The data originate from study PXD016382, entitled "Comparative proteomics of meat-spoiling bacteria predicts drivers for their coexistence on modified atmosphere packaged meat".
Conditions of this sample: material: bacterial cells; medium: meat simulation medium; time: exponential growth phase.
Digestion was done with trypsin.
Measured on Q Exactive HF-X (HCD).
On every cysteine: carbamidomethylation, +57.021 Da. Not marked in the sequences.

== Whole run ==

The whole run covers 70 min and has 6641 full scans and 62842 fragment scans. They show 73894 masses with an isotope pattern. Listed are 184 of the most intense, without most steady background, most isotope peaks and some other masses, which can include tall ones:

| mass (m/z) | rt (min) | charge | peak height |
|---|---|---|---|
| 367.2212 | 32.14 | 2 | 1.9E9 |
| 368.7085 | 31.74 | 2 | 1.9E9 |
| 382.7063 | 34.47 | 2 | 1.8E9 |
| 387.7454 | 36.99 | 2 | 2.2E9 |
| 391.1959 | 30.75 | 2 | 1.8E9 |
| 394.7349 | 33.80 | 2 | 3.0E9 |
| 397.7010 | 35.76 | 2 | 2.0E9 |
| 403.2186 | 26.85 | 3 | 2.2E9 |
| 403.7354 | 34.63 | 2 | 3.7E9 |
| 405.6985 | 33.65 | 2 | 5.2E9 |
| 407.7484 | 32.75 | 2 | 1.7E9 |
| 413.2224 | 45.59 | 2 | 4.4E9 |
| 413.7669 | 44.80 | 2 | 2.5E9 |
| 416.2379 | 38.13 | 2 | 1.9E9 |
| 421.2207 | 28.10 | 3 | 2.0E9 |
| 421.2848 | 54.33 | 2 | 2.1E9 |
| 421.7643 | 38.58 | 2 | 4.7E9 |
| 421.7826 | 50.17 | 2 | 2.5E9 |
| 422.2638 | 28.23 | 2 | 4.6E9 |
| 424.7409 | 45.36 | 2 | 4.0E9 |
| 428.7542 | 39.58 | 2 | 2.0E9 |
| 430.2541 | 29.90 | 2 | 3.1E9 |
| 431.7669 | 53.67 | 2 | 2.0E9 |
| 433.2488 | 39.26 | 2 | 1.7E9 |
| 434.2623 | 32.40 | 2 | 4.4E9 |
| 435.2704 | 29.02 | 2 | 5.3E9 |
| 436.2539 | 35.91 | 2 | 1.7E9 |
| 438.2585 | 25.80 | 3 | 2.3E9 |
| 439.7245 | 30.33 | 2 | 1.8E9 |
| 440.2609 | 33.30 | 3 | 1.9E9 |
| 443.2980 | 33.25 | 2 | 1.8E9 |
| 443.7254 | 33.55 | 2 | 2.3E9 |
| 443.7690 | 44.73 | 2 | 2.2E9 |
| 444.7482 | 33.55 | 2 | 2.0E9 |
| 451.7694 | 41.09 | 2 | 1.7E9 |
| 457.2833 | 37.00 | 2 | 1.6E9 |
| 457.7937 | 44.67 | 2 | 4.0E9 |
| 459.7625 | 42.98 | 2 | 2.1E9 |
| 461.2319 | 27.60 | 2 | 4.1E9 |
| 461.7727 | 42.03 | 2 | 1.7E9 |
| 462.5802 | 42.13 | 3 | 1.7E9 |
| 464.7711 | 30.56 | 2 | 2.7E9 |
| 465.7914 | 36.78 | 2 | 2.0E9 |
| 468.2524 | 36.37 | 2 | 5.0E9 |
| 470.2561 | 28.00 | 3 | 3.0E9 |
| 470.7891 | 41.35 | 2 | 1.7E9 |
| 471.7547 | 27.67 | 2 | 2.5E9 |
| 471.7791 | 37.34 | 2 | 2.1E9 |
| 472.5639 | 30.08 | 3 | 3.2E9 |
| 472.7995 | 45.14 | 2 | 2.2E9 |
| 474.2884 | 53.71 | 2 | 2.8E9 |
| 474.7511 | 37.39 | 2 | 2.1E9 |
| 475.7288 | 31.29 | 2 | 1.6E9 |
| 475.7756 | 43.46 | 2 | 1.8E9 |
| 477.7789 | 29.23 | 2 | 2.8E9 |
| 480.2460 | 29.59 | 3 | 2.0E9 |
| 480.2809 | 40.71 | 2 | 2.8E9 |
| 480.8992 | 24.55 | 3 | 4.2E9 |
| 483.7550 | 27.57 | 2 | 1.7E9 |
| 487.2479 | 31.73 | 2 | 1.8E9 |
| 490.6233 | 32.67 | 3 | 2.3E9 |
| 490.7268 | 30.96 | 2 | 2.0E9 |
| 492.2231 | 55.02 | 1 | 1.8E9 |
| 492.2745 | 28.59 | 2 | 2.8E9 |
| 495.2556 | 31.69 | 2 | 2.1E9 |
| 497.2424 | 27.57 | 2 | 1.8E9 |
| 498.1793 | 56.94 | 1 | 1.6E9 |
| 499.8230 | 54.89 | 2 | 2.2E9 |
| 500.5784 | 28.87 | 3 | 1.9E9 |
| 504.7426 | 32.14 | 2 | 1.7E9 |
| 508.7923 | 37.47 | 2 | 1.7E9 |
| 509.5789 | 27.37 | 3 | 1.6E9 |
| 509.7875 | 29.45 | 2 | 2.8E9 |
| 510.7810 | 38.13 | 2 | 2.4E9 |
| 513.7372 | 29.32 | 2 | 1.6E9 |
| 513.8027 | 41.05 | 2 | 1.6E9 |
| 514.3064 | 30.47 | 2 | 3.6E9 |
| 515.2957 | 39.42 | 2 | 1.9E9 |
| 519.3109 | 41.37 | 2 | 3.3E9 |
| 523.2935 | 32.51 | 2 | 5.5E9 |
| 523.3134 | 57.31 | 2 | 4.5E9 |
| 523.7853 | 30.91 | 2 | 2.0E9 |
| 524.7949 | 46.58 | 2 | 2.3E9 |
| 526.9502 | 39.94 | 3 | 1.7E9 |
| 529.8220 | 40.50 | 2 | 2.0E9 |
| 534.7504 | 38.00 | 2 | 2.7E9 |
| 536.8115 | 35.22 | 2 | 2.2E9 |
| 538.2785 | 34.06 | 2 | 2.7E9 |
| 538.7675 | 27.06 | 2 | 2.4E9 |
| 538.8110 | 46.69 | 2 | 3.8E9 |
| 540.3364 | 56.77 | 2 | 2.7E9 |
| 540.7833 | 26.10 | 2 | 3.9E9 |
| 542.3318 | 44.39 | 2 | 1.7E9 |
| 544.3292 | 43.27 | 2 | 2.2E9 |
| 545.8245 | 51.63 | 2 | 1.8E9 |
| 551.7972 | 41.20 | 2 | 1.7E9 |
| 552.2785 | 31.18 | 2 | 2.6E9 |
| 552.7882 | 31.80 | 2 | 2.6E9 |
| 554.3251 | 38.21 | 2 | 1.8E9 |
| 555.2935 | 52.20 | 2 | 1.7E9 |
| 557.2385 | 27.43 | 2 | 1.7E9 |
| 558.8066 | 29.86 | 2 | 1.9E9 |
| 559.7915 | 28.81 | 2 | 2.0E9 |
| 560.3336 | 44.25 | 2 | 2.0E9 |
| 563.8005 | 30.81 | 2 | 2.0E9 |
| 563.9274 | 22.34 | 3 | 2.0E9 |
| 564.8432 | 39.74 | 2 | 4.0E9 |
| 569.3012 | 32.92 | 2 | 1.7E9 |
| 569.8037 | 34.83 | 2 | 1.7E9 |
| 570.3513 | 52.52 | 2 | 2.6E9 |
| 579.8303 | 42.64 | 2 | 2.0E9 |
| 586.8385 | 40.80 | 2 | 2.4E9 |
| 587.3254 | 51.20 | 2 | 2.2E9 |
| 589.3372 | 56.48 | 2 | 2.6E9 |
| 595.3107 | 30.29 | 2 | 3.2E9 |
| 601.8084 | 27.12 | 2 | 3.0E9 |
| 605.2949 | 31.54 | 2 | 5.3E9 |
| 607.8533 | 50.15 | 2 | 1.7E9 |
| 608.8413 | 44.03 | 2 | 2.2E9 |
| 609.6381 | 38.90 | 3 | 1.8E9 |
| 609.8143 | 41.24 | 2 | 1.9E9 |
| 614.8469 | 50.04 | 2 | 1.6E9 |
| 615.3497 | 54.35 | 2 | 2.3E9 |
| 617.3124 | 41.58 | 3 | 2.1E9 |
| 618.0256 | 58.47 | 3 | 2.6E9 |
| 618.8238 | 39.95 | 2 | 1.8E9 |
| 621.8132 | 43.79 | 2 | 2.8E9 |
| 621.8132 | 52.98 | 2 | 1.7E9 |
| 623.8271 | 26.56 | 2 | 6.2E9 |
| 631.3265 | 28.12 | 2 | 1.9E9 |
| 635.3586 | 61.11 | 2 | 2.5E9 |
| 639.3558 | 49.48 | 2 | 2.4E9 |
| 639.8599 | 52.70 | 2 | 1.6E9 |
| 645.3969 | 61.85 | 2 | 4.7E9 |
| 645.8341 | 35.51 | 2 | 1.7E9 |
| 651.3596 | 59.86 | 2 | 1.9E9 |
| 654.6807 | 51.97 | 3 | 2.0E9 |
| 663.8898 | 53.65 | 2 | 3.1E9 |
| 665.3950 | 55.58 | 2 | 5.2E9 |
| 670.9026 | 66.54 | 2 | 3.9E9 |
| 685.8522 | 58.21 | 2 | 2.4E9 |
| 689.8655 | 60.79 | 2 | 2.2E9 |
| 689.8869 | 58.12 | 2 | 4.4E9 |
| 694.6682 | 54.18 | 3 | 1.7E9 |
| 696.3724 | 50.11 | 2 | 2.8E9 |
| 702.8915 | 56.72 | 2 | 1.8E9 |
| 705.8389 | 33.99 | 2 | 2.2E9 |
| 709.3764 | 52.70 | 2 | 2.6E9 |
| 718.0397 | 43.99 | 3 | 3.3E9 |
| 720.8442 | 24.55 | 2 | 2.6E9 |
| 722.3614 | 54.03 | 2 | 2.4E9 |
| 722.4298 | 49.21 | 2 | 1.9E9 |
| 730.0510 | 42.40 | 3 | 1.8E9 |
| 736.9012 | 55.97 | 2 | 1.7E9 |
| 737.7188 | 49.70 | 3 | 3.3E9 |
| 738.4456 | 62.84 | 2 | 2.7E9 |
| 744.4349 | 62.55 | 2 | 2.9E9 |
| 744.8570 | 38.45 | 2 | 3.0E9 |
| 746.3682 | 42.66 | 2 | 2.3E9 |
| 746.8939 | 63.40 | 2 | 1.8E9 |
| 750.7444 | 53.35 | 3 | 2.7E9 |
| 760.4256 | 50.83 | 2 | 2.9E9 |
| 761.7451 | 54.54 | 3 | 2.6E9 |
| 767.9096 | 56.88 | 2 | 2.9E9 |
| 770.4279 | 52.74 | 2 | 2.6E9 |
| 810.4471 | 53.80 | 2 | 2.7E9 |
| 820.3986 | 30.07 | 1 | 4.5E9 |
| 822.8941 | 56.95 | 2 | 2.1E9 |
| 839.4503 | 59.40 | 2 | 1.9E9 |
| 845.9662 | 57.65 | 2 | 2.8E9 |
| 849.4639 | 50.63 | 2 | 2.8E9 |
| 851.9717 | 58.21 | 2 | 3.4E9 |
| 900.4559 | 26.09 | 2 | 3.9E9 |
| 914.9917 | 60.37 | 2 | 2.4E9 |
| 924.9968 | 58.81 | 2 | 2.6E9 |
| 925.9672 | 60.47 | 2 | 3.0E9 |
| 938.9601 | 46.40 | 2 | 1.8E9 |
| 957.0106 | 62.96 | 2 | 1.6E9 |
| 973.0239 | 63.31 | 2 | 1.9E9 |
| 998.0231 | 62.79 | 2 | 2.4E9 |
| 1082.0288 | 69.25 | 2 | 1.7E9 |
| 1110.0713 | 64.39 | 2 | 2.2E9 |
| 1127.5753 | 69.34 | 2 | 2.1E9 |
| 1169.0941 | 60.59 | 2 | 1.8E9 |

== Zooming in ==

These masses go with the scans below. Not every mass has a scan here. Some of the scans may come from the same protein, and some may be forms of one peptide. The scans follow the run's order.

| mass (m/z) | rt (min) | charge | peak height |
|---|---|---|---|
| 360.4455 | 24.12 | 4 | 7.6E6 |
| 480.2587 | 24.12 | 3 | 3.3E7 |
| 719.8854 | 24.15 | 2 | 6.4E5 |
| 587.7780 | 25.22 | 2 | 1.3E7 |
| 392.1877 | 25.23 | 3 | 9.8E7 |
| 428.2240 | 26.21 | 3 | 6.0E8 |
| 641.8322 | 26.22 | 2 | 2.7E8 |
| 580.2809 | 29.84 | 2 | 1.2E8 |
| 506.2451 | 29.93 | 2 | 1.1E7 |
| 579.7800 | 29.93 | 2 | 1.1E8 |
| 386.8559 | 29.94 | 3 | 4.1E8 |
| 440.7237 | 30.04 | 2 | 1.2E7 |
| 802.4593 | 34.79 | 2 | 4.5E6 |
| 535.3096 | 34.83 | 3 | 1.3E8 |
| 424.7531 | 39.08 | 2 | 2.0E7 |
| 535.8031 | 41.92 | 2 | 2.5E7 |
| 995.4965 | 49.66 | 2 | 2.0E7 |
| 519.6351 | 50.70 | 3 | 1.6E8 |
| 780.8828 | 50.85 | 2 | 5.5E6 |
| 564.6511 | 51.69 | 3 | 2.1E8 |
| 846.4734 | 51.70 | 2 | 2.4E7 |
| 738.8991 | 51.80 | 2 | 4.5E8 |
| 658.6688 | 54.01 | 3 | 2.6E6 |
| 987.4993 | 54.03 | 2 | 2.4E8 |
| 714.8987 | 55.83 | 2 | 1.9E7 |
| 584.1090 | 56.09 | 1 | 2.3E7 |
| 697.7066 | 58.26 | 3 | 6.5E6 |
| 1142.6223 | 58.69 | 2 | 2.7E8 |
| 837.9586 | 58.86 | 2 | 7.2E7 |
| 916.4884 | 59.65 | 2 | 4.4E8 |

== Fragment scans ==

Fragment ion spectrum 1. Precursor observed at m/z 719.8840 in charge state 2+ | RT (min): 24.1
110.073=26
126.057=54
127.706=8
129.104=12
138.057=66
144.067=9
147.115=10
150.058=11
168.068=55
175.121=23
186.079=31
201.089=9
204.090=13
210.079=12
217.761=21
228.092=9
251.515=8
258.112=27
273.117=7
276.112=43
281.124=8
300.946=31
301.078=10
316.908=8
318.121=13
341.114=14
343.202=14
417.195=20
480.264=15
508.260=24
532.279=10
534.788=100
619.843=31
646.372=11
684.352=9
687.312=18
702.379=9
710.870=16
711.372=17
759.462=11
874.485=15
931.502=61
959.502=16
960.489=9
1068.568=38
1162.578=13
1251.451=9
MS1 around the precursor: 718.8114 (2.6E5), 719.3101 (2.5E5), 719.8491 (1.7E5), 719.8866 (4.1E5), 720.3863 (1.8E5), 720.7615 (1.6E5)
Proposed peptide: AEGIHGDLSQQKR
Chance of being right: 0.99
Matched peaks: Imm-H = 110.073, y1 = 175.121, b2 = 201.089, b3 = 258.112, a5 = 480.264, b5 = 508.260, y9²⁺ = 534.788, y11²⁺ = 619.843, y5 = 646.372, parent-H2O²⁺ = 710.870, parent-NH3²⁺ = 711.372, y6 = 759.462, y7 = 874.485, y8 = 931.502, y9 = 1068.568

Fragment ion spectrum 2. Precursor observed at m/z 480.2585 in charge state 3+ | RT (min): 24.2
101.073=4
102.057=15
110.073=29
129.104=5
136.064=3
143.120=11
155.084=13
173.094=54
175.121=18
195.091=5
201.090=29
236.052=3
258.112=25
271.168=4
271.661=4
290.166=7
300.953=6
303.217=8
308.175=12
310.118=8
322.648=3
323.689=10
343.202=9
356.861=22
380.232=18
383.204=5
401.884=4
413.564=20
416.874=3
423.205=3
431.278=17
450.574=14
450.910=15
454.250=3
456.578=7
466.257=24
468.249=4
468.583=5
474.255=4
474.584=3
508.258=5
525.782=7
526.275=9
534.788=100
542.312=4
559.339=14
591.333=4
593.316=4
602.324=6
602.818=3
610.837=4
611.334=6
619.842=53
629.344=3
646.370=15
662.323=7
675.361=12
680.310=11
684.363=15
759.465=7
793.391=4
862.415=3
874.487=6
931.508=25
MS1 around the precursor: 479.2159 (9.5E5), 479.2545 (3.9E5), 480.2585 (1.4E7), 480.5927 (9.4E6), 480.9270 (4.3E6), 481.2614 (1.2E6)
The same neutral mass as scan 1, at another charge and at about the same time. Recurring here: scan 1's b3, b5, y1, y5, y7, y8, y9²⁺ and y11²⁺.
Proposed peptide: AEGIHGDLSQQKR
Chance of being right: 0.99
Matched peaks: Imm-Q = 101.073, Imm-E = 102.057, Imm-H = 110.073, a2 = 173.094, y1 = 175.121, HG internal = 195.091, b2 = 201.090, b3 = 258.112, y4-NH3²⁺ = 271.661, y2 = 303.217, GIH internal = 308.175, HGD internal = 310.118, y5²⁺ = 323.689, y6²⁺ = 380.232, y11³⁺ = 413.564, IHGD internal = 423.205, y3 = 431.278, y12³⁺ = 456.578, y8²⁺ = 466.257, parent-H2O³⁺ = 474.255, parent-NH3³⁺ = 474.584, b5 = 508.258, y9-H2O²⁺ = 525.782, y9-NH3²⁺ = 526.275, y9²⁺ = 534.788, y4-NH3 = 542.312, y4 = 559.339, y10²⁺ = 591.333, y11-H2O²⁺ = 610.837, y11-NH3²⁺ = 611.334, y11²⁺ = 619.842, y5-NH3 = 629.344, y5 = 646.370, y12-H2O²⁺ = 675.361, b7 = 680.310, y12²⁺ = 684.363, b8 = 793.391, b9-H2O = 862.415, y7 = 874.487, y8 = 931.508

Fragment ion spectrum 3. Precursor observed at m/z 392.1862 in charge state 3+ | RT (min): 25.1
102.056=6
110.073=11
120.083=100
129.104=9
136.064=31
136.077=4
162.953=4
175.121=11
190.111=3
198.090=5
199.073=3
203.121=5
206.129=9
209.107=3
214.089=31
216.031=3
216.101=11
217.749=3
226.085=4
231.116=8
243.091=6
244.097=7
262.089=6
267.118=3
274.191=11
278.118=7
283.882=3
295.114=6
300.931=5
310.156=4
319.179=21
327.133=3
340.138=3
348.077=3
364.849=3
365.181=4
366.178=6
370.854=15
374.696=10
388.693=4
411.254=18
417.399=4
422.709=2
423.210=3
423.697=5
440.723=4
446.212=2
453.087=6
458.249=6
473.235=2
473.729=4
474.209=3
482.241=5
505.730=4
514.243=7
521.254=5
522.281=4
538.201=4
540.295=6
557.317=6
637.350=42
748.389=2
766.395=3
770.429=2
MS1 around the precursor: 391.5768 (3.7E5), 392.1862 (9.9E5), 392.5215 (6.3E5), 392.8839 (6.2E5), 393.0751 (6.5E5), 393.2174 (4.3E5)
Proposed peptide: FM(ox)NEPEHVR
Chance of being right: 0.99
Matched peaks: Imm-E = 102.056, Imm-H = 110.073, Imm-F = 120.083, y1 = 175.121, y3²⁺ = 206.129, NE-CO internal = 216.101, NE-H2O internal = 226.085, b2-CH4SO = 231.116, NE internal = 244.097, M(ox)N internal = 262.089, a2 = 267.118, y2 = 274.191, b2 = 295.114, y5²⁺ = 319.179, parent-CH4SO³⁺ = 370.854, y6-H2O²⁺ = 374.696, y3 = 411.254, y7²⁺ = 440.723, y8-CH4SO²⁺ = 482.241, y8-NH3²⁺ = 505.730, y8²⁺ = 514.243, y4-H2O = 522.281, b4 = 538.201, y4 = 540.295, y5 = 637.350, y6-H2O = 748.389, y6 = 766.395

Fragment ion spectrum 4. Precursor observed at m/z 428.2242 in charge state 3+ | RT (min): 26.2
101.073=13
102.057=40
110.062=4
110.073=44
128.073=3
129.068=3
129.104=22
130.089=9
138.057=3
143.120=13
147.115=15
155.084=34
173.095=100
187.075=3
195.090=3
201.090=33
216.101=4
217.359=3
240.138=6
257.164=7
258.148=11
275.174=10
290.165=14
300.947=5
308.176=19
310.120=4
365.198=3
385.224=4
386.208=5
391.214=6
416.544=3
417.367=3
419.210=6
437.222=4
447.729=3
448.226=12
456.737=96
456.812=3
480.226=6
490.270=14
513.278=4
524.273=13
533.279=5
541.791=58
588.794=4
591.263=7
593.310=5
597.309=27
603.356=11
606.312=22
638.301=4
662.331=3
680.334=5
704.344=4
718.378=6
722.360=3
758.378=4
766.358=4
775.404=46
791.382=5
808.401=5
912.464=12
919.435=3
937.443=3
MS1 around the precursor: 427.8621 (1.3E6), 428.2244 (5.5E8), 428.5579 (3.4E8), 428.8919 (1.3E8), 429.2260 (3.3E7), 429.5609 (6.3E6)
Compared with scan 1, this peptide measures about 156.10 Da lighter. The peaks in common include that scan's b2. Shifted by that mass: scan 1's y5 to 490.270 (y4 here), y6 to 603.356 (y5 here), y7 to 718.378 (y6 here), y8 to 775.404 (y7 here), y9 to 912.464 (y8 here).
Proposed peptide: AEGIHGDLSQQK
Chance of being right: 0.99
Matched peaks: Imm-Q = 101.073, Imm-E = 102.057, Imm-H = 110.073, y1-H2O = 129.104, y1-NH3 = 130.089, y1 = 147.115, a2 = 173.095, EG internal = 187.075, HG internal = 195.090, b2 = 201.090, SQ internal = 216.101, y2-H2O = 257.164, y2-NH3 = 258.148, y2 = 275.174, GIH internal = 308.176, HGD internal = 310.120, GIHG internal = 365.198, y3-H2O = 385.224, y3-NH3 = 386.208, EGIH internal = 437.222, y8-H2O²⁺ = 447.729, y8-NH3²⁺ = 448.226, y8²⁺ = 456.737, y4 = 490.270, y9²⁺ = 513.278, y10-NH3²⁺ = 533.279, y10²⁺ = 541.791, y11-H2O²⁺ = 597.309, y5 = 603.356, y11²⁺ = 606.312, y6 = 718.378, y7-NH3 = 758.378, y7 = 775.404, y8 = 912.464

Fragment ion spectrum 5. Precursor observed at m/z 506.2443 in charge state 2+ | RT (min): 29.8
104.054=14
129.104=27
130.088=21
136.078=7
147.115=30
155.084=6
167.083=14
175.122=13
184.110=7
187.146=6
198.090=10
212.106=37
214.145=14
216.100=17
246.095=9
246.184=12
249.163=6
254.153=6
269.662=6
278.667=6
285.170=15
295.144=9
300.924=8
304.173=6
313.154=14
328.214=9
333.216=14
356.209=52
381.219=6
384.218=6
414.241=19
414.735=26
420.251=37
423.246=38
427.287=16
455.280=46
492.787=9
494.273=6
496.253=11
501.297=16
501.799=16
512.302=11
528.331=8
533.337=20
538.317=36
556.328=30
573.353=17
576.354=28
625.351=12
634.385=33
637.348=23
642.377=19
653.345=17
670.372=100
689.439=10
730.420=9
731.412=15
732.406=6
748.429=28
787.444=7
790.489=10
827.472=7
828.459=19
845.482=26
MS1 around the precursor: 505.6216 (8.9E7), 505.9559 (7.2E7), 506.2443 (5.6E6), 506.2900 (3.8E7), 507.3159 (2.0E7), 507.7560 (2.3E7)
Proposed peptide: unknown

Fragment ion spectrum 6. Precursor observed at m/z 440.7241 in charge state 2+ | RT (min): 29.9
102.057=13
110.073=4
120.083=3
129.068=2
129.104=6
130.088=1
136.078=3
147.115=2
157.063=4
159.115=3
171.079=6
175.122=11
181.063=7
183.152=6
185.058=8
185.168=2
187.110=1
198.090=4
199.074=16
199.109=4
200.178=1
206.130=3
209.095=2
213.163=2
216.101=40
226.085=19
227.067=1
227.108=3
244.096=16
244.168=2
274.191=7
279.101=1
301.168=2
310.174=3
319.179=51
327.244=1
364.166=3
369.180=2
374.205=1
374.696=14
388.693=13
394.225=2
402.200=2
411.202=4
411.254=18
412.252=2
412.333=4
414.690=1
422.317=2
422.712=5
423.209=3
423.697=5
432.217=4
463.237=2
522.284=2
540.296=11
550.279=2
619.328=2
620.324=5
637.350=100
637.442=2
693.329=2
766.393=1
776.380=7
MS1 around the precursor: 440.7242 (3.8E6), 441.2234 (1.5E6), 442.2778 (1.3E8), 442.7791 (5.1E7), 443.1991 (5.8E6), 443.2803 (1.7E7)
Compared with scan 3, this peptide measures about 294.10 Da lighter. Shared peaks include scan 3's y1, y2, y3, y4, y5, y5²⁺ and y6. Moved by the same mass: that scan's b4 to 244.096 (b2 here).
Proposed peptide: NEPEHVR
Chance of being right: 0.99
Matched peaks: Imm-E = 102.057, Imm-H = 110.073, y1 = 175.122, EP-CO internal = 199.109, EP-H2O internal = 209.095, a2 = 216.101, b2-H2O = 226.085, b2-NH3 = 227.067, EP internal = 227.108, b2 = 244.096, y2 = 274.191, y5-H2O²⁺ = 310.174, y5²⁺ = 319.179, PEH internal = 364.166, y6-H2O²⁺ = 374.696, y3-NH3 = 394.225, y3 = 411.254, PEHV internal = 463.237, y4-H2O = 522.284, y4 = 540.296, y5-NH3 = 620.324, y5 = 637.350, y6 = 766.393

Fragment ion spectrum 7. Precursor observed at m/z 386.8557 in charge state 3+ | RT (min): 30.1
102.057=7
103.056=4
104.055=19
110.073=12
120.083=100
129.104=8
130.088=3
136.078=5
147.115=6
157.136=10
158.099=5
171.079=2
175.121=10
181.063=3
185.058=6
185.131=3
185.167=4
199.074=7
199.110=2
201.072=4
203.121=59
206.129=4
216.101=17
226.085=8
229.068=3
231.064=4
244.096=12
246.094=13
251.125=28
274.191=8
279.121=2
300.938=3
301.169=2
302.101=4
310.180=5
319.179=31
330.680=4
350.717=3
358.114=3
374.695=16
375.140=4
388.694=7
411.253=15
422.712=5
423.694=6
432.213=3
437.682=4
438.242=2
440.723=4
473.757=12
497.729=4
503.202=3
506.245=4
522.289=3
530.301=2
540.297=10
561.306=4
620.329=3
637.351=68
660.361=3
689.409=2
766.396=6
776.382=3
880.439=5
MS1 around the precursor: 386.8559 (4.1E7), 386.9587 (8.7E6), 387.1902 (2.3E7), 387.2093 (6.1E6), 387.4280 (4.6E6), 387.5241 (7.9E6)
Against scan 3, the neutral mass is about 15.99 Da lighter. Recurring here: scan 3's y2, y3, y3²⁺, y4, y5, y5²⁺, y6 and y7²⁺. Moved by the same mass, divided by the ion's charge: that scan's b2 to 279.121, y8²⁺ to 506.245.
Proposed peptide: FMNEPEHVR
Chance of being right: 0.99
Matched peaks: Imm-E = 102.057, Imm-M = 104.055, Imm-H = 110.073, Imm-F = 120.083, y1 = 175.121, y3²⁺ = 206.129, NE-CO internal = 216.101, NE-H2O internal = 226.085, NE internal = 244.096, MN internal = 246.094, a2 = 251.125, y2 = 274.191, b2 = 279.121, y5²⁺ = 319.179, y6-H2O²⁺ = 374.695, MNE internal = 375.140, y3 = 411.253, y7-NH3²⁺ = 432.213, y7²⁺ = 440.723, y8-NH3²⁺ = 497.729, y8²⁺ = 506.245, y4-H2O = 522.289, y4 = 540.297, y5-NH3 = 620.329, y5 = 637.351, y6 = 766.396, y7 = 880.439

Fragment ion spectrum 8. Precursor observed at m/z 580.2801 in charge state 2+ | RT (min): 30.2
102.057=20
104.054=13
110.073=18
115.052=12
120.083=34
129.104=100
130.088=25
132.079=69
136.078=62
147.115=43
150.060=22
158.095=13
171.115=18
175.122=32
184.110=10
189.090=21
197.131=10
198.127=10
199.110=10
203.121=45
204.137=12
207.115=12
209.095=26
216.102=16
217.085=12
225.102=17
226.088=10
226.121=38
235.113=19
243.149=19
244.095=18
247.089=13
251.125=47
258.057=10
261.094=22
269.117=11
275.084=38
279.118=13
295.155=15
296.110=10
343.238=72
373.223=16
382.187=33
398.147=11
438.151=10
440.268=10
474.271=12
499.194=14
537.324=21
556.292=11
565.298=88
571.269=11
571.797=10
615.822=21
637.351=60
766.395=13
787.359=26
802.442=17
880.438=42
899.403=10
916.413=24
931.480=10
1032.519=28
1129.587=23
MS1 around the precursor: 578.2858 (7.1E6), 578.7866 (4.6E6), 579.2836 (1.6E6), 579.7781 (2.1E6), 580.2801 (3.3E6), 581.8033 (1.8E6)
Proposed peptide: FMNEPEHVR with an M+1 precursor
Chance of being right: 0.70
Matched peaks: Imm-E = 102.057, Imm-M = 104.054, Imm-H = 110.073, Imm-F = 120.083, y1-NH3 = 158.095, y1 = 175.122, a2 = 251.125, b2 = 279.118, parent-NH3²⁺ = 571.269, y5 = 637.351, y6 = 766.395, y7 = 880.438

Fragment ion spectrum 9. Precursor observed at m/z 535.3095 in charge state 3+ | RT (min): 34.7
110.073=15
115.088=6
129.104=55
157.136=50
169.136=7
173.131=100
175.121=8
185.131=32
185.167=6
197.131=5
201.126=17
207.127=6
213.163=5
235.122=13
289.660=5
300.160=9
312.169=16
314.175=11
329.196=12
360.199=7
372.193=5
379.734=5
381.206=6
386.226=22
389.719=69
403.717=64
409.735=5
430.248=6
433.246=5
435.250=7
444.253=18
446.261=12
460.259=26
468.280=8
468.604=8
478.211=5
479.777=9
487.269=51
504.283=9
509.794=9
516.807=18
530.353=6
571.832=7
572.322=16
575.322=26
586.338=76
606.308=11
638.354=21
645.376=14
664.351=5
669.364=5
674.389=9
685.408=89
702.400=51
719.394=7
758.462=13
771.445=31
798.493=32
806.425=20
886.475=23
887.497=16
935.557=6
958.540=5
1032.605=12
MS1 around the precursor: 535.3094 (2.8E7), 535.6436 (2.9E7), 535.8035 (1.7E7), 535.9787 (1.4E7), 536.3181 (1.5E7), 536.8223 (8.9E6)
Proposed peptide: SLKDQPHIVVGTPGR
Chance of being right: 0.99
Matched peaks: Imm-H = 110.073, a2 = 173.131, y1 = 175.121, IV-CO internal = 185.167, b2 = 201.126, PH-CO internal = 207.127, IV internal = 213.163, PH internal = 235.122, y3-NH3 = 312.169, y3 = 329.196, KDQ internal = 372.193, b7²⁺ = 403.717, y4 = 430.248, b4 = 444.253, b8²⁺ = 460.259, y9²⁺ = 468.280, y13³⁺ = 468.604, DQPH internal = 478.211, y5 = 487.269, b9²⁺ = 509.794, y10²⁺ = 516.807, y11-H2O²⁺ = 571.832, y11-NH3²⁺ = 572.322, y6 = 586.338, b6 = 669.364, y7 = 685.408, y13²⁺ = 702.400, y8 = 798.493, b7 = 806.425, y9 = 935.557, y10 = 1032.605

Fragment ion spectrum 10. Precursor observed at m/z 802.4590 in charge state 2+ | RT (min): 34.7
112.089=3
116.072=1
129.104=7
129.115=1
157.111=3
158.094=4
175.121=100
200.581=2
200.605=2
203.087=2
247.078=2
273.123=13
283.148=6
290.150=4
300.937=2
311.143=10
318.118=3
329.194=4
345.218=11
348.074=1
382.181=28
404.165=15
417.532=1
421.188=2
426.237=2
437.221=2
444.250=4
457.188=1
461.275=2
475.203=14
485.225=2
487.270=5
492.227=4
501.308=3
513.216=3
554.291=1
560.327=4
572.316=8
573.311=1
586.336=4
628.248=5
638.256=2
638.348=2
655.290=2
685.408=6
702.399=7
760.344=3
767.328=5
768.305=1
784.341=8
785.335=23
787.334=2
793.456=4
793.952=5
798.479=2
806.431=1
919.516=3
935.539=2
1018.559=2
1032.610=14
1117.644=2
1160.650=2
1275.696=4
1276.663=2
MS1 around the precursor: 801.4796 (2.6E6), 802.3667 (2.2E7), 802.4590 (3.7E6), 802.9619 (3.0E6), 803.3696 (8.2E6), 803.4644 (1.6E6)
Same neutral mass as scan 9, in a different charge state and at about the same time. Recurring here: scan 9's y3, y5, y6, y7, y8, y9, y10 and y13²⁺.
Proposed peptide: SLKDQPHIVVGTPGR
Chance of being right: 0.99
Matched peaks: Imm-R-NH3 = 112.089, Imm-R = 129.115, y1-H2O = 157.111, y1-NH3 = 158.094, y1 = 175.121, y3 = 329.194, b4-H2O = 426.237, b4 = 444.250, y5 = 487.270, b5-H2O = 554.291, y11-NH3²⁺ = 572.316, y6 = 586.336, b12²⁺ = 638.348, y7 = 685.408, y13²⁺ = 702.399, parent-H2O²⁺ = 793.456, parent-NH3²⁺ = 793.952, y8 = 798.479, b7 = 806.431, b8 = 919.516, y9 = 935.539, b9 = 1018.559, y10 = 1032.610, b10 = 1117.644, y11 = 1160.650, b12 = 1275.696

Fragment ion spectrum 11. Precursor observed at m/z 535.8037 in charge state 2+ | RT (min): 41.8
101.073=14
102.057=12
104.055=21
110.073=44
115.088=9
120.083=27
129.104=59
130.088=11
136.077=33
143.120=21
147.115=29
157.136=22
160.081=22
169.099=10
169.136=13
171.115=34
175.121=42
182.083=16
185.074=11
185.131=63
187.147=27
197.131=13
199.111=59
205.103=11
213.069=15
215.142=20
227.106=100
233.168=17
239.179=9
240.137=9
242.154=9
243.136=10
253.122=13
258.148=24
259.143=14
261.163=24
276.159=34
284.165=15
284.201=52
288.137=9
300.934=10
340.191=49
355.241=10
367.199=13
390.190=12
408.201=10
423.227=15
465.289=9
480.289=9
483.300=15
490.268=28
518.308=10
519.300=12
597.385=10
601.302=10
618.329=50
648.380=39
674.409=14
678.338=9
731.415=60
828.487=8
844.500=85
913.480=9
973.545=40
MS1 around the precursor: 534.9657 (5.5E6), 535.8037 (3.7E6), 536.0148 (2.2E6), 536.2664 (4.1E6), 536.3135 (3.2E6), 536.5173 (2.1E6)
Proposed peptide: PELLQSVER
Chance of being right: 0.99
Matched peaks: Imm-Q = 101.073, Imm-E = 102.057, y1 = 175.121, a2 = 199.111, b2 = 227.106, b3 = 340.191, LLQ internal = 355.241, y4 = 490.268, y5-NH3 = 601.302, y5 = 618.329, y6 = 731.415, y7 = 844.500, y8 = 973.545

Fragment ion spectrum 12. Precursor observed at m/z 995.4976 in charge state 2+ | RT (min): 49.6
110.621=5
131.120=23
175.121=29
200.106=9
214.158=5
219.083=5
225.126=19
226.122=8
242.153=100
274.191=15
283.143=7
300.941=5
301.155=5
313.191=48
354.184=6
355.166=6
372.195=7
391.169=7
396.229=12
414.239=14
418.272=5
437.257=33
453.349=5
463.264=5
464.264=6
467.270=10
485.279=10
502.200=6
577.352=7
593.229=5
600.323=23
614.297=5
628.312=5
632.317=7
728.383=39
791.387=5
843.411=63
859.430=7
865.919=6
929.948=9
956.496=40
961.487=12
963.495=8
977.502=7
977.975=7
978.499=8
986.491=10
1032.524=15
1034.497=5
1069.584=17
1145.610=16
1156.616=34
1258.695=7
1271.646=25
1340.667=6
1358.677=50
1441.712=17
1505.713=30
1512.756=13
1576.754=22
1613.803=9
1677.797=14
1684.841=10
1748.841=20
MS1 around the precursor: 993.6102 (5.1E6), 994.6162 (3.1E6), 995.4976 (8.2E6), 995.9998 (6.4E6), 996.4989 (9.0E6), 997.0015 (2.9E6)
Proposed peptide: IQATAM(ox)SDSLIDQYYVR
Chance of being right: 0.99
Matched peaks: y1 = 175.121, QA internal = 200.106, a2 = 214.158, AM(ox) internal = 219.083, b2-NH3 = 225.126, b2 = 242.153, y2 = 274.191, QAT-H2O internal = 283.143, QAT internal = 301.155, b3 = 313.191, QATA internal = 372.195, ATAM(ox) internal = 391.169, b4-H2O = 396.229, b4 = 414.239, y3 = 437.257, b5-H2O = 467.270, b5 = 485.279, y4 = 600.323, b6 = 632.317, y5 = 728.383, y6 = 843.411, y15-H2O²⁺ = 865.919, y16-H2O²⁺ = 929.948, y7 = 956.496, parent-CH4SO²⁺ = 963.495, parent-H2O²⁺ = 986.491, b10 = 1034.497, y8 = 1069.584, y9 = 1156.616, y10 = 1271.646, y11-H2O = 1340.667, y11 = 1358.677, y12-CH4SO = 1441.712, y12 = 1505.713, y13-CH4SO = 1512.756, y13 = 1576.754, y14-CH4SO = 1613.803, y14 = 1677.797, y15-CH4SO = 1684.841, y15 = 1748.841

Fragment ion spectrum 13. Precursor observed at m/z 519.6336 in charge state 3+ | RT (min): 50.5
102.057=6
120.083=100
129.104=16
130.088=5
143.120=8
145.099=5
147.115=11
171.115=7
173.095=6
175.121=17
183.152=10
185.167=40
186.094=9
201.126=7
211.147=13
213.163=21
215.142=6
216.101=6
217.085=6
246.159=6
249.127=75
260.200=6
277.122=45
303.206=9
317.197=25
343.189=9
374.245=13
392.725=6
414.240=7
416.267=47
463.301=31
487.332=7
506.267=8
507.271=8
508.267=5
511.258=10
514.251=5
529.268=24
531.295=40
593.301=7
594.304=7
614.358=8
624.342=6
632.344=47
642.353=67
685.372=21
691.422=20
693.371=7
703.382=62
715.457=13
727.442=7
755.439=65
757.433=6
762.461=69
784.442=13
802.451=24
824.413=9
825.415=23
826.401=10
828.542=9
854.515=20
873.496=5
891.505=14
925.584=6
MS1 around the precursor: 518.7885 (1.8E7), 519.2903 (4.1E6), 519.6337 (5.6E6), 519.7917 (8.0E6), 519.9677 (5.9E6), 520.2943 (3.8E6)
Proposed peptide: KGDLDILVATDVAAR
Chance of being right: 0.99
Matched peaks: VA-CO internal = 143.120, AT-CO internal = 145.099, VA internal = 171.115, AT internal = 173.095, y1 = 175.121, LV-CO internal = 185.167, LV internal = 213.163, TD internal = 217.085, y2 = 246.159, y3 = 317.197, y7-H2O²⁺ = 343.189, y8-H2O²⁺ = 392.725, b4 = 414.240, y4 = 416.267, b5-H2O = 511.258, b5 = 529.268, y5 = 531.295, a6 = 614.358, b6-H2O = 624.342, y6 = 632.344, b6 = 642.353, y7-H2O = 685.372, y7 = 703.382, a7 = 727.442, b7 = 755.439, y8-H2O = 784.442, y8 = 802.451, b8 = 854.515
Probably mixed in: FEAGFIAGVK (2+, m/z 519.79): y1 = 147.115, b2 = 277.122, y3 = 303.206, y4 = 374.245, y5 = 487.332, y7 = 691.422, y8 = 762.461, y9 = 891.505

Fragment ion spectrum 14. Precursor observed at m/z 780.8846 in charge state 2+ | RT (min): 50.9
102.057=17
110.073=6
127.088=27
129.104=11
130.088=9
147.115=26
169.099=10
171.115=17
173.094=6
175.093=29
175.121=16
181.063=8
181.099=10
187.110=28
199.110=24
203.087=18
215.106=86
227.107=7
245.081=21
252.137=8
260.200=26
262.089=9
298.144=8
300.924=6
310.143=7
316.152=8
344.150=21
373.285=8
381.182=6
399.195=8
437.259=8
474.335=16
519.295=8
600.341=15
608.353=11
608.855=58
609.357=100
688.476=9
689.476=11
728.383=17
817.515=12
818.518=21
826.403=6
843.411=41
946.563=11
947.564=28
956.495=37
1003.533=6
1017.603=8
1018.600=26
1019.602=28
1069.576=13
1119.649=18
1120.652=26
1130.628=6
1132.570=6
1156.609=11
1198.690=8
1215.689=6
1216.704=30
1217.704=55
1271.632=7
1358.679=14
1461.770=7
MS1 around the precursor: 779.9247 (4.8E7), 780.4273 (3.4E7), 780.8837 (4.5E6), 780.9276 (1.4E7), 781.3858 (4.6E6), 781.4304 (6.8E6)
Against scan 12, this peptide measures about 429.23 Da lighter. The peaks in common include that scan's y3, y5, y6, y7, y8, y9, y10 and y11. Shifted by that mass: that scan's b6 to 203.087 (b2 here).
Proposed peptide: AMSDSLIDQYYVR
Chance of being right: 0.99
Matched peaks: a2 = 175.093, y1 = 175.121, b2 = 203.087, y3 = 437.259, y5 = 728.383, y6 = 843.411, y7 = 956.495, y8 = 1069.576, y9 = 1156.609, y10 = 1271.632, y11 = 1358.679

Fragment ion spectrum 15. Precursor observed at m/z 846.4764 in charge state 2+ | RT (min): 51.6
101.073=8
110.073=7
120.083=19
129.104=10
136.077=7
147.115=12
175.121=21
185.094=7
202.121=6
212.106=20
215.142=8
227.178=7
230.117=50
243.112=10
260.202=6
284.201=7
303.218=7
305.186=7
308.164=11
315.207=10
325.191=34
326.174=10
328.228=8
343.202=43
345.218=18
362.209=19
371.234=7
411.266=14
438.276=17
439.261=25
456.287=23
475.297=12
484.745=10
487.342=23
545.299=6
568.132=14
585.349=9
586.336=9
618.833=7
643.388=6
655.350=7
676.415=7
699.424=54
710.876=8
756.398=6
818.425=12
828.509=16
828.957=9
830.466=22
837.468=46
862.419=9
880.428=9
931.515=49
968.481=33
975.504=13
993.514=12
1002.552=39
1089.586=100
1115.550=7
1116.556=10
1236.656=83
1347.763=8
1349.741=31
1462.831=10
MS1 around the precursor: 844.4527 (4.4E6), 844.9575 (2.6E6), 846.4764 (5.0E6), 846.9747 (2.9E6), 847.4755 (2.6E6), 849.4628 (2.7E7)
Proposed peptide: QTLLFSATMPDAIKR
Chance of being right: 0.99
Matched peaks: a1 = 101.073, Imm-F = 120.083, y1 = 175.121, a2 = 202.121, b2-H2O = 212.106, TL internal = 215.142, LL internal = 227.178, b2 = 230.117, y2 = 303.218, a3 = 315.207, b3-H2O = 325.191, b3-NH3 = 326.174, TLL internal = 328.228, b3 = 343.202, b4-H2O = 438.276, b4-NH3 = 439.261, b4 = 456.287, TLLF internal = 475.297, y4 = 487.342, y10²⁺ = 545.299, b5-H2O = 585.349, b5-NH3 = 586.336, y11²⁺ = 618.833, y6 = 699.424, y7 = 830.466, parent-H2O²⁺ = 837.468, y8 = 931.515, b9-H2O = 975.504, b9 = 993.514, y9 = 1002.552, y10 = 1089.586, y11 = 1236.656, y12 = 1349.741, y13 = 1462.831
Probably mixed in: ENIHDGLTIIAGNAFPDTHEEIK (3+, m/z 845.44): y1 = 147.115, y2 = 260.202, y5 = 655.350, y6 = 756.398, b8 = 880.428, y8 = 968.481, y9 = 1115.550

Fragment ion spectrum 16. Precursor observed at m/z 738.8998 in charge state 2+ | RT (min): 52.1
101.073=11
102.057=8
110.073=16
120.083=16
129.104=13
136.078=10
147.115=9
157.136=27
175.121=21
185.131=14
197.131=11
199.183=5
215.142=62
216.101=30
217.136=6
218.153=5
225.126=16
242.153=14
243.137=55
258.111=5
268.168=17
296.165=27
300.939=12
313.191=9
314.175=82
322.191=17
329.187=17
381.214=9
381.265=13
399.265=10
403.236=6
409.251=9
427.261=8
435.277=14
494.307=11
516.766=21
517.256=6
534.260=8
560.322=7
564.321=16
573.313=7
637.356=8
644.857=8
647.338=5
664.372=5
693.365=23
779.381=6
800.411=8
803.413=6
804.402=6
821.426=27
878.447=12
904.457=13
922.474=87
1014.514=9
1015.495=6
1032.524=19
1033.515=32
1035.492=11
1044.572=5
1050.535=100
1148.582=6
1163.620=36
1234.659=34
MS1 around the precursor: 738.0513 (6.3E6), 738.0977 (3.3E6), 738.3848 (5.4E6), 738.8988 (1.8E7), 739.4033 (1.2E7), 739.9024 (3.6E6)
Proposed peptide: ELAIQTQEELFR
Chance of being right: 0.99
Matched peaks: Imm-Q = 101.073, a1 = 102.057, Imm-F = 120.083, LA-CO internal = 157.136, y1 = 175.121, LA internal = 185.131, a2 = 215.142, b2-H2O = 225.126, IQ internal = 242.153, b2 = 243.137, QE internal = 258.111, b3-H2O = 296.165, AIQ internal = 313.191, b3 = 314.175, y2 = 322.191, a4 = 399.265, b4-H2O = 409.251, b4 = 427.261, y3 = 435.277, y8-H2O²⁺ = 516.766, y8-NH3²⁺ = 517.256, y4 = 564.321, y9-H2O²⁺ = 573.313, y5 = 693.365, y6-H2O = 803.413, y6-NH3 = 804.402, y6 = 821.426, y7-H2O = 904.457, y7 = 922.474, y8-H2O = 1032.524, y8-NH3 = 1033.515, y8 = 1050.535, y9 = 1163.620, y10 = 1234.659

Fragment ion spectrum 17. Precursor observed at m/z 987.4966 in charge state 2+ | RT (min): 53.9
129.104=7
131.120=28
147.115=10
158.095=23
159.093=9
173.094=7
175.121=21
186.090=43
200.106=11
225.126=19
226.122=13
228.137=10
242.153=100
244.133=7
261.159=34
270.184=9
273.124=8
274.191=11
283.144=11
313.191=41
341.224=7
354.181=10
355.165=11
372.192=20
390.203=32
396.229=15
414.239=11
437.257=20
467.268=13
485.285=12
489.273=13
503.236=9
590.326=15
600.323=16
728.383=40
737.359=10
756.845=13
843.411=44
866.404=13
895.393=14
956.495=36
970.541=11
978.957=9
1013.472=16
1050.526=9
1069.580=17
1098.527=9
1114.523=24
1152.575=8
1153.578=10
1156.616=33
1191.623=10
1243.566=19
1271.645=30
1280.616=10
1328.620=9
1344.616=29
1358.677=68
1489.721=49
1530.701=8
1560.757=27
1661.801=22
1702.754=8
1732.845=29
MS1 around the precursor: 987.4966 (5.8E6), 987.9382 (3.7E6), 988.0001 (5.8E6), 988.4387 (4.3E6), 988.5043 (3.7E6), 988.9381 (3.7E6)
Against scan 12, the neutral mass is about 16.00 Da lighter. The peaks in common include that scan's y4, y5, y6, y7, y8, y9, y10 and y11. Moved by the same mass: that scan's y12 to 1489.721, y13 to 1560.757, y14 to 1661.801, y15 to 1732.845.
Proposed peptide: IQATAMSDSLIDQYYVR
Chance of being right: 0.99
Matched peaks: y1-NH3 = 158.095, AT internal = 173.094, y1 = 175.121, QA internal = 200.106, b2-NH3 = 225.126, ATA-H2O internal = 226.122, b2 = 242.153, ATA internal = 244.133, y2 = 274.191, b3 = 313.191, QATA internal = 372.192, b4-H2O = 396.229, b4 = 414.239, y3 = 437.257, b5-H2O = 467.268, y4 = 600.323, y5 = 728.383, y6 = 843.411, y7 = 956.495, y8 = 1069.580, y9 = 1156.616, y10 = 1271.645, y11 = 1358.677, y12 = 1489.721, y13 = 1560.757, y14 = 1661.801, y15 = 1732.845

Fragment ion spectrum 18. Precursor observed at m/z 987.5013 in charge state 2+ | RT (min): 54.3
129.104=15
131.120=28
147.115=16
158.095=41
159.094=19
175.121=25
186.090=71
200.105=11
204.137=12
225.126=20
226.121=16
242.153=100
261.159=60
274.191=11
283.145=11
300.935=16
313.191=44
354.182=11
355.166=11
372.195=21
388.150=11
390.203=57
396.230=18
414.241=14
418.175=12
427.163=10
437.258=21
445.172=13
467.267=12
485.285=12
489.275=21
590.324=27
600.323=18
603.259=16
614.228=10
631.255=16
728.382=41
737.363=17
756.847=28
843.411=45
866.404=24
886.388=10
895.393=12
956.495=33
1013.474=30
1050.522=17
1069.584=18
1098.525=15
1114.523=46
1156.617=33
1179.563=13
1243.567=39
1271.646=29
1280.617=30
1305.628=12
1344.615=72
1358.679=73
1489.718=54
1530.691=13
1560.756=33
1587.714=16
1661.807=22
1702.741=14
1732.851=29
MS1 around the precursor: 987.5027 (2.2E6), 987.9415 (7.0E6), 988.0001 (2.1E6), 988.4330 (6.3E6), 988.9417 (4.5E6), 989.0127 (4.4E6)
The same precursor as scan 17 and at about the same time. Recurring here: scan 17's y8, y9, y10, y11, y12, y13, y14 and y15.
Proposed peptide: IQATAMSDSLIDQYYVR
Chance of being right: 0.99
Matched peaks: y1-NH3 = 158.095, y1 = 175.121, QA internal = 200.105, b2-NH3 = 225.126, b2 = 242.153, y2 = 274.191, b3 = 313.191, QATA internal = 372.195, b4-H2O = 396.230, b4 = 414.241, y3 = 437.258, b5-H2O = 467.267, y4 = 600.323, y5 = 728.382, y6 = 843.411, y7 = 956.495, y8 = 1069.584, y9 = 1156.617, y10 = 1271.646, y11 = 1358.679, y12 = 1489.718, y13 = 1560.756, y14 = 1661.807, y15 = 1732.851

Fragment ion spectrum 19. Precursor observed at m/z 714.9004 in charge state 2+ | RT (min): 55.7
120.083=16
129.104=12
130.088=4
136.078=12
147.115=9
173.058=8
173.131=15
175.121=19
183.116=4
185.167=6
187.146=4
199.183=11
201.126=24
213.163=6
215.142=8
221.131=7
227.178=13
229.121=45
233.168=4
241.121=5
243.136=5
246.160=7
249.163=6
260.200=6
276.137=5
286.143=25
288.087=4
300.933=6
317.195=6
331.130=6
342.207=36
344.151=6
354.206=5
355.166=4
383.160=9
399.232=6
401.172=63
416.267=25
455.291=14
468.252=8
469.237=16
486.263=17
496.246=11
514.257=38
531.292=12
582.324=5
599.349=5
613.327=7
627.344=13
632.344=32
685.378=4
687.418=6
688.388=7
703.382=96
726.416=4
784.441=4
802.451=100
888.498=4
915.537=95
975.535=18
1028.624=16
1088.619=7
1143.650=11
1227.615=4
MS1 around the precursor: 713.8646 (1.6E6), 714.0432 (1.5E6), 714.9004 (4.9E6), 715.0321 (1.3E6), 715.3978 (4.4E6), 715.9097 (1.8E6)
Compared with scan 13, the neutral mass is about 128.09 Da lighter. Shared peaks include scan 13's y1, y2, y3, y4, y5, y6, y7 and y8. Shifted by that mass: that scan's b4 to 286.143 (b3 here), b5 to 401.172 (b4 here), b6 to 514.257 (b5 here), b7 to 627.344 (b6 here), b8 to 726.416 (b7 here).
Proposed peptide: GDLDILVATDVAAR
Chance of being right: 0.99
Matched peaks: b2 = 173.058, y1 = 175.121, LV-CO internal = 185.167, IL-CO internal = 199.183, DL-CO internal = 201.126, LV internal = 213.163, IL internal = 227.178, DL internal = 229.121, y2 = 246.160, b3 = 286.143, y3 = 317.195, LDI internal = 342.207, DLD internal = 344.151, b4-H2O = 383.160, b4 = 401.172, y4 = 416.267, LDIL internal = 455.291, a5 = 486.263, b5-H2O = 496.246, b5 = 514.257, y5 = 531.292, a6 = 599.349, b6 = 627.344, y6 = 632.344, y7-H2O = 685.378, y7 = 703.382, b7 = 726.416, y8-H2O = 784.441, y8 = 802.451, y9 = 915.537, y10 = 1028.624, y11 = 1143.650

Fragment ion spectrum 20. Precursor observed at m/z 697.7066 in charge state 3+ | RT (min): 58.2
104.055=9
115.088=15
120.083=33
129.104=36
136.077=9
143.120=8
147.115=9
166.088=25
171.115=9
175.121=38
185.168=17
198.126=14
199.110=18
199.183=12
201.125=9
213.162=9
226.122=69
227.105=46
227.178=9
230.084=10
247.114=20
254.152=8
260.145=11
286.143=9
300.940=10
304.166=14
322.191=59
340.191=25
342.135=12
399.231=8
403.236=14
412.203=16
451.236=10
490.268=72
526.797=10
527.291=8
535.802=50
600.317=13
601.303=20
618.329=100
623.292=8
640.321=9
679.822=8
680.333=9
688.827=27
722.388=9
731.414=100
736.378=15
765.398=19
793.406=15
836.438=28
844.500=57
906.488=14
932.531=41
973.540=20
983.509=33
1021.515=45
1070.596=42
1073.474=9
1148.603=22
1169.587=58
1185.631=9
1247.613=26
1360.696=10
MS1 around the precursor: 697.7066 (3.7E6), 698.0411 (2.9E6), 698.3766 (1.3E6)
Relative to scan 11, this peptide measures about 1020.51 Da heavier. The peaks in common include that scan's y1, y4, y5, y6, y7 and y8. Moved by the same mass: that scan's b2 to 1247.613 (b11 here), b3 to 1360.696 (b12 here).
Proposed peptide: MKFSELGLDPELLQSVER
Chance of being right: 0.98
Matched peaks: Imm-M = 104.055, Imm-F = 120.083, LG-CO internal = 143.120, LG internal = 171.115, y1 = 175.121, PE-CO internal = 199.110, LL-CO internal = 199.183, PE internal = 227.105, LL internal = 227.178, b2 = 260.145, GLD internal = 286.143, y2 = 304.166, PEL internal = 340.191, DPE internal = 342.135, LGLD internal = 399.231, y3 = 403.236, y4 = 490.268, y9-H2O²⁺ = 526.797, y9-NH3²⁺ = 527.291, y9²⁺ = 535.802, y5-H2O = 600.317, y5-NH3 = 601.303, y5 = 618.329, b5 = 623.292, y6 = 731.414, b6 = 736.378, b7 = 793.406, y7 = 844.500, b8 = 906.488, y8 = 973.540, b9 = 1021.515, y9 = 1070.596, y10 = 1185.631, b11 = 1247.613, b12 = 1360.696

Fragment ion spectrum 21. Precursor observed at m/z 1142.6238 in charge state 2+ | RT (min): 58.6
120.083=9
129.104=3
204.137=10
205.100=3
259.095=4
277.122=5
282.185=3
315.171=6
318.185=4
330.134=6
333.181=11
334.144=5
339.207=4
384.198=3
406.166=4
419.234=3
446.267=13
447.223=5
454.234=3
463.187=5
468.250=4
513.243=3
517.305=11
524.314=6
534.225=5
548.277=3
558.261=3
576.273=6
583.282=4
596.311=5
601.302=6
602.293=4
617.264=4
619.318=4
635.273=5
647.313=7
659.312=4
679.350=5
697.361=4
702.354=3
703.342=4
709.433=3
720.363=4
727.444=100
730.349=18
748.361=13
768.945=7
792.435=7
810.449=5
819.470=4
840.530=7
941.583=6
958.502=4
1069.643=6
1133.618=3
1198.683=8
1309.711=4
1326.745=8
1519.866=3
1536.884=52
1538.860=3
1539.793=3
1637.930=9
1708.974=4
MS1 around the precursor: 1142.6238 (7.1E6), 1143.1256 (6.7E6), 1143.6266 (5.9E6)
Proposed peptide: LGFEEATPIQEQTIPLALEGK
Chance of being right: 0.99
Matched peaks: Imm-F = 120.083, y1-H2O = 129.104, y2 = 204.137, GF internal = 205.100, EE internal = 259.095, FE internal = 277.122, PLA internal = 282.185, y3-H2O = 315.171, b3 = 318.185, EEA internal = 330.134, y3 = 333.181, GFE internal = 334.144, PIQ internal = 339.207, FEE internal = 406.166, y4 = 446.267, GFEE internal = 463.187, PIQE internal = 468.250, y5 = 517.305, PLALE internal = 524.314, a5 = 548.277, b5-H2O = 558.261, b5 = 576.273, PIQEQ internal = 596.311, a6 = 619.318, b6 = 647.313, PIQEQT internal = 697.361, y7-H2O = 709.433, a7 = 720.363, y7 = 727.444, b7-H2O = 730.349, b7 = 748.361, y14²⁺ = 768.945, y15²⁺ = 819.470, y8 = 840.530, y9 = 941.583, b9 = 958.502, y10 = 1069.643, parent-H2O²⁺ = 1133.618, y11 = 1198.683, y12-NH3 = 1309.711, y12 = 1326.745, y14-NH3 = 1519.866, y14 = 1536.884, b14-H2O = 1539.793, y15 = 1637.930, y16 = 1708.974

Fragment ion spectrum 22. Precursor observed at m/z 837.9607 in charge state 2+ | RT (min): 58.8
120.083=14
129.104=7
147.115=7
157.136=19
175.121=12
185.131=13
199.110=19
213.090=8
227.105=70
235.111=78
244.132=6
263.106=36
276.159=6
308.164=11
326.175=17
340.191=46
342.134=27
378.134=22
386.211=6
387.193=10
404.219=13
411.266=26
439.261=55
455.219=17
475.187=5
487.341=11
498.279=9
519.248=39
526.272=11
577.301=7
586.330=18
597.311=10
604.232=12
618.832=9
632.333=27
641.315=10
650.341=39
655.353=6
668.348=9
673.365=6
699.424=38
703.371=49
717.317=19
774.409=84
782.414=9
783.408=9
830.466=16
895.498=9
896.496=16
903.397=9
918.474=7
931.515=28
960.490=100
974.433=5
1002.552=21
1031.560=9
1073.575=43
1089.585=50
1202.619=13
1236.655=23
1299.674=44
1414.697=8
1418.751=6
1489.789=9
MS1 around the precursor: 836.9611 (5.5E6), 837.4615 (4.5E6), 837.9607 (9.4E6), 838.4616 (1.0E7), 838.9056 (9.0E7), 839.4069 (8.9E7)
Relative to scan 15, this peptide measures about 17.03 Da lighter. Shared peaks include scan 15's y4, y6, y7, y8, y9, y10, y11 and y11²⁺. Shifted by that mass: scan 15's b2 to 213.090, b3 to 326.175, b4 to 439.261.
Proposed peptide: (pyro)-QTLLFSATMPDAIKR
Chance of being right: 0.99
Matched peaks: Imm-F = 120.083, y1 = 175.121, b2 = 213.090, b3-H2O = 308.164, b3 = 326.175, a4 = 411.266, b4 = 439.261, y4 = 487.341, b5 = 586.330, y11²⁺ = 618.832, b6-H2O = 655.353, b6 = 673.365, y6 = 699.424, y7 = 830.466, y8 = 931.515, y9 = 1002.552, y10 = 1089.585, y11 = 1236.655
Probably mixed in: DFDPELWAAIDQEK (2+, m/z 838.91): y1 = 147.115, b2 = 263.106, y2 = 276.159, b3 = 378.134, y3 = 404.219, b4 = 475.187, y4 = 519.248, b5 = 604.232, y5 = 632.333, y6 = 703.371, b6 = 717.317, y7 = 774.409, b7 = 903.397, y8 = 960.490, b8 = 974.433, y9 = 1073.575, y10 = 1202.619, y11 = 1299.674, y12 = 1414.697

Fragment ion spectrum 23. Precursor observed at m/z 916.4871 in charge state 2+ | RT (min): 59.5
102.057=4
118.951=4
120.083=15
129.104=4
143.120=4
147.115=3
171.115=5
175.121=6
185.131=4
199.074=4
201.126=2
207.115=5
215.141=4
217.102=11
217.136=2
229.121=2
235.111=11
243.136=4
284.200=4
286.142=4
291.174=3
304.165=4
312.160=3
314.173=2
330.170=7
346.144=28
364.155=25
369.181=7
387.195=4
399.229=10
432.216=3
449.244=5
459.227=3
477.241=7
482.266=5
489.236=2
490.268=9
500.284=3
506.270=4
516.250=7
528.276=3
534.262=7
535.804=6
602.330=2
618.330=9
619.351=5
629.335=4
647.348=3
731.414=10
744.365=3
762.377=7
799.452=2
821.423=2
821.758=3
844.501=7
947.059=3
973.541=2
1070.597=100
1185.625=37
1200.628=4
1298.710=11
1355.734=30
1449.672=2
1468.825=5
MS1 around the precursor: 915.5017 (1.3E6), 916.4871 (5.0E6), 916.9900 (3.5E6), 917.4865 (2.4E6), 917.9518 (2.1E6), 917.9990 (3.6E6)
Against scan 20, the neutral mass is about 259.14 Da lighter. Shared peaks include that scan's y4, y5, y6, y7, y8, y9, y9²⁺ and y10. Moved by the same mass: that scan's b5 to 364.155 (b3 here), b6 to 477.241 (b4 here), b7 to 534.262 (b5 here), b8 to 647.348 (b6 here), b9 to 762.377 (b7 here).
Proposed peptide: FSELGLDPELLQSVER
Chance of being right: 0.99
Matched peaks: Imm-E = 102.057, Imm-F = 120.083, LG-CO internal = 143.120, LG internal = 171.115, y1 = 175.121, LD-CO internal = 201.126, a2 = 207.115, EL-CO internal = 215.141, b2-H2O = 217.102, LD internal = 229.121, b2 = 235.111, EL internal = 243.136, LGL internal = 284.200, GLD internal = 286.142, y2 = 304.165, SEL-H2O internal = 312.160, SEL internal = 330.170, b3-H2O = 346.144, b3 = 364.155, SELG internal = 387.195, LGLD internal = 399.229, a4 = 449.244, b4-H2O = 459.227, b4 = 477.241, y4 = 490.268, a5 = 506.270, b5-H2O = 516.250, b5 = 534.262, y9²⁺ = 535.804, y5 = 618.330, a6 = 619.351, b6-H2O = 629.335, b6 = 647.348, y6 = 731.414, b7-H2O = 744.365, b7 = 762.377, y7 = 844.501, y8 = 973.541, y9 = 1070.597, y10 = 1185.625, y11 = 1298.710, y12 = 1355.734, y13 = 1468.825

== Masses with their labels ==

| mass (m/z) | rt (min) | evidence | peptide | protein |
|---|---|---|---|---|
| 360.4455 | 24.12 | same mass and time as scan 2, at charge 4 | AEGIHGDLSQQKR | cshA |
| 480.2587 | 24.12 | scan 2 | AEGIHGDLSQQKR | cshA |
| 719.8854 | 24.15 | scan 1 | AEGIHGDLSQQKR | cshA |
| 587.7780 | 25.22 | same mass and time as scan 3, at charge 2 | FM(ox)NEPEHVR | cshA |
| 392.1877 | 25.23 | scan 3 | FM(ox)NEPEHVR | cshA |
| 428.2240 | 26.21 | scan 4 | AEGIHGDLSQQK | cshA |
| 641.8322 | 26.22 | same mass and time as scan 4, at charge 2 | AEGIHGDLSQQK | cshA |
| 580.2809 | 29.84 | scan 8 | FMNEPEHVR with an M+1 precursor (uncertain) | cshA, if the peptide is right |
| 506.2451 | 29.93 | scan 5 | unassigned | - |
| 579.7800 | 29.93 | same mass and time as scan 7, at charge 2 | FMNEPEHVR | cshA |
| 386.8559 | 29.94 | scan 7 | FMNEPEHVR | cshA |
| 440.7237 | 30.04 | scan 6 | NEPEHVR | cshA |
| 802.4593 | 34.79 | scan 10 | SLKDQPHIVVGTPGR | cshA |
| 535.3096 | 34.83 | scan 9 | SLKDQPHIVVGTPGR | cshA |
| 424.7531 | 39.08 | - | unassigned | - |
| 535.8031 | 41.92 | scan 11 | PELLQSVER | cshA |
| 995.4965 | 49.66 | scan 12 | IQATAM(ox)SDSLIDQYYVR | cshA |
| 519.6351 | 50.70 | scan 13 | KGDLDILVATDVAAR | cshA |
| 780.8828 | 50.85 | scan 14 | AMSDSLIDQYYVR | cshA |
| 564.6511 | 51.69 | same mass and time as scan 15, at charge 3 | QTLLFSATMPDAIKR | cshA |
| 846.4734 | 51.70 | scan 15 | QTLLFSATMPDAIKR | cshA |
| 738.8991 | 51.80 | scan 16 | ELAIQTQEELFR | cshA |
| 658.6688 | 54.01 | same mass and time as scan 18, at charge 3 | IQATAMSDSLIDQYYVR | cshA |
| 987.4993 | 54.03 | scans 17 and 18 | IQATAMSDSLIDQYYVR | cshA |
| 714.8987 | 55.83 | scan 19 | GDLDILVATDVAAR | cshA |
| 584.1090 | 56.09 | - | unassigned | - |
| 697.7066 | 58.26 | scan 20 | MKFSELGLDPELLQSVER | cshA |
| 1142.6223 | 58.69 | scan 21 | LGFEEATPIQEQTIPLALEGK | cshA |
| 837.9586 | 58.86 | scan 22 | (pyro)-QTLLFSATMPDAIKR | cshA |
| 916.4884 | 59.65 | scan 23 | FSELGLDPELLQSVER | cshA |

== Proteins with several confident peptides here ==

- Scans 1, 2, 3, 4, 6, 7, 9, 10, 11, 12, 13, 14, 15, 16, 17, 18, 19, 20, 21, 22 and 23: 15 peptides of DEAD-box ATP-dependent RNA helicase CshA (cshA, A0AAW9JPV5). These scans cover residues 1-39, 80-91, 115-129, 176-190, 195-220, 266-278 and 287-301 of its 541 residues. Scan 8 may belong here too.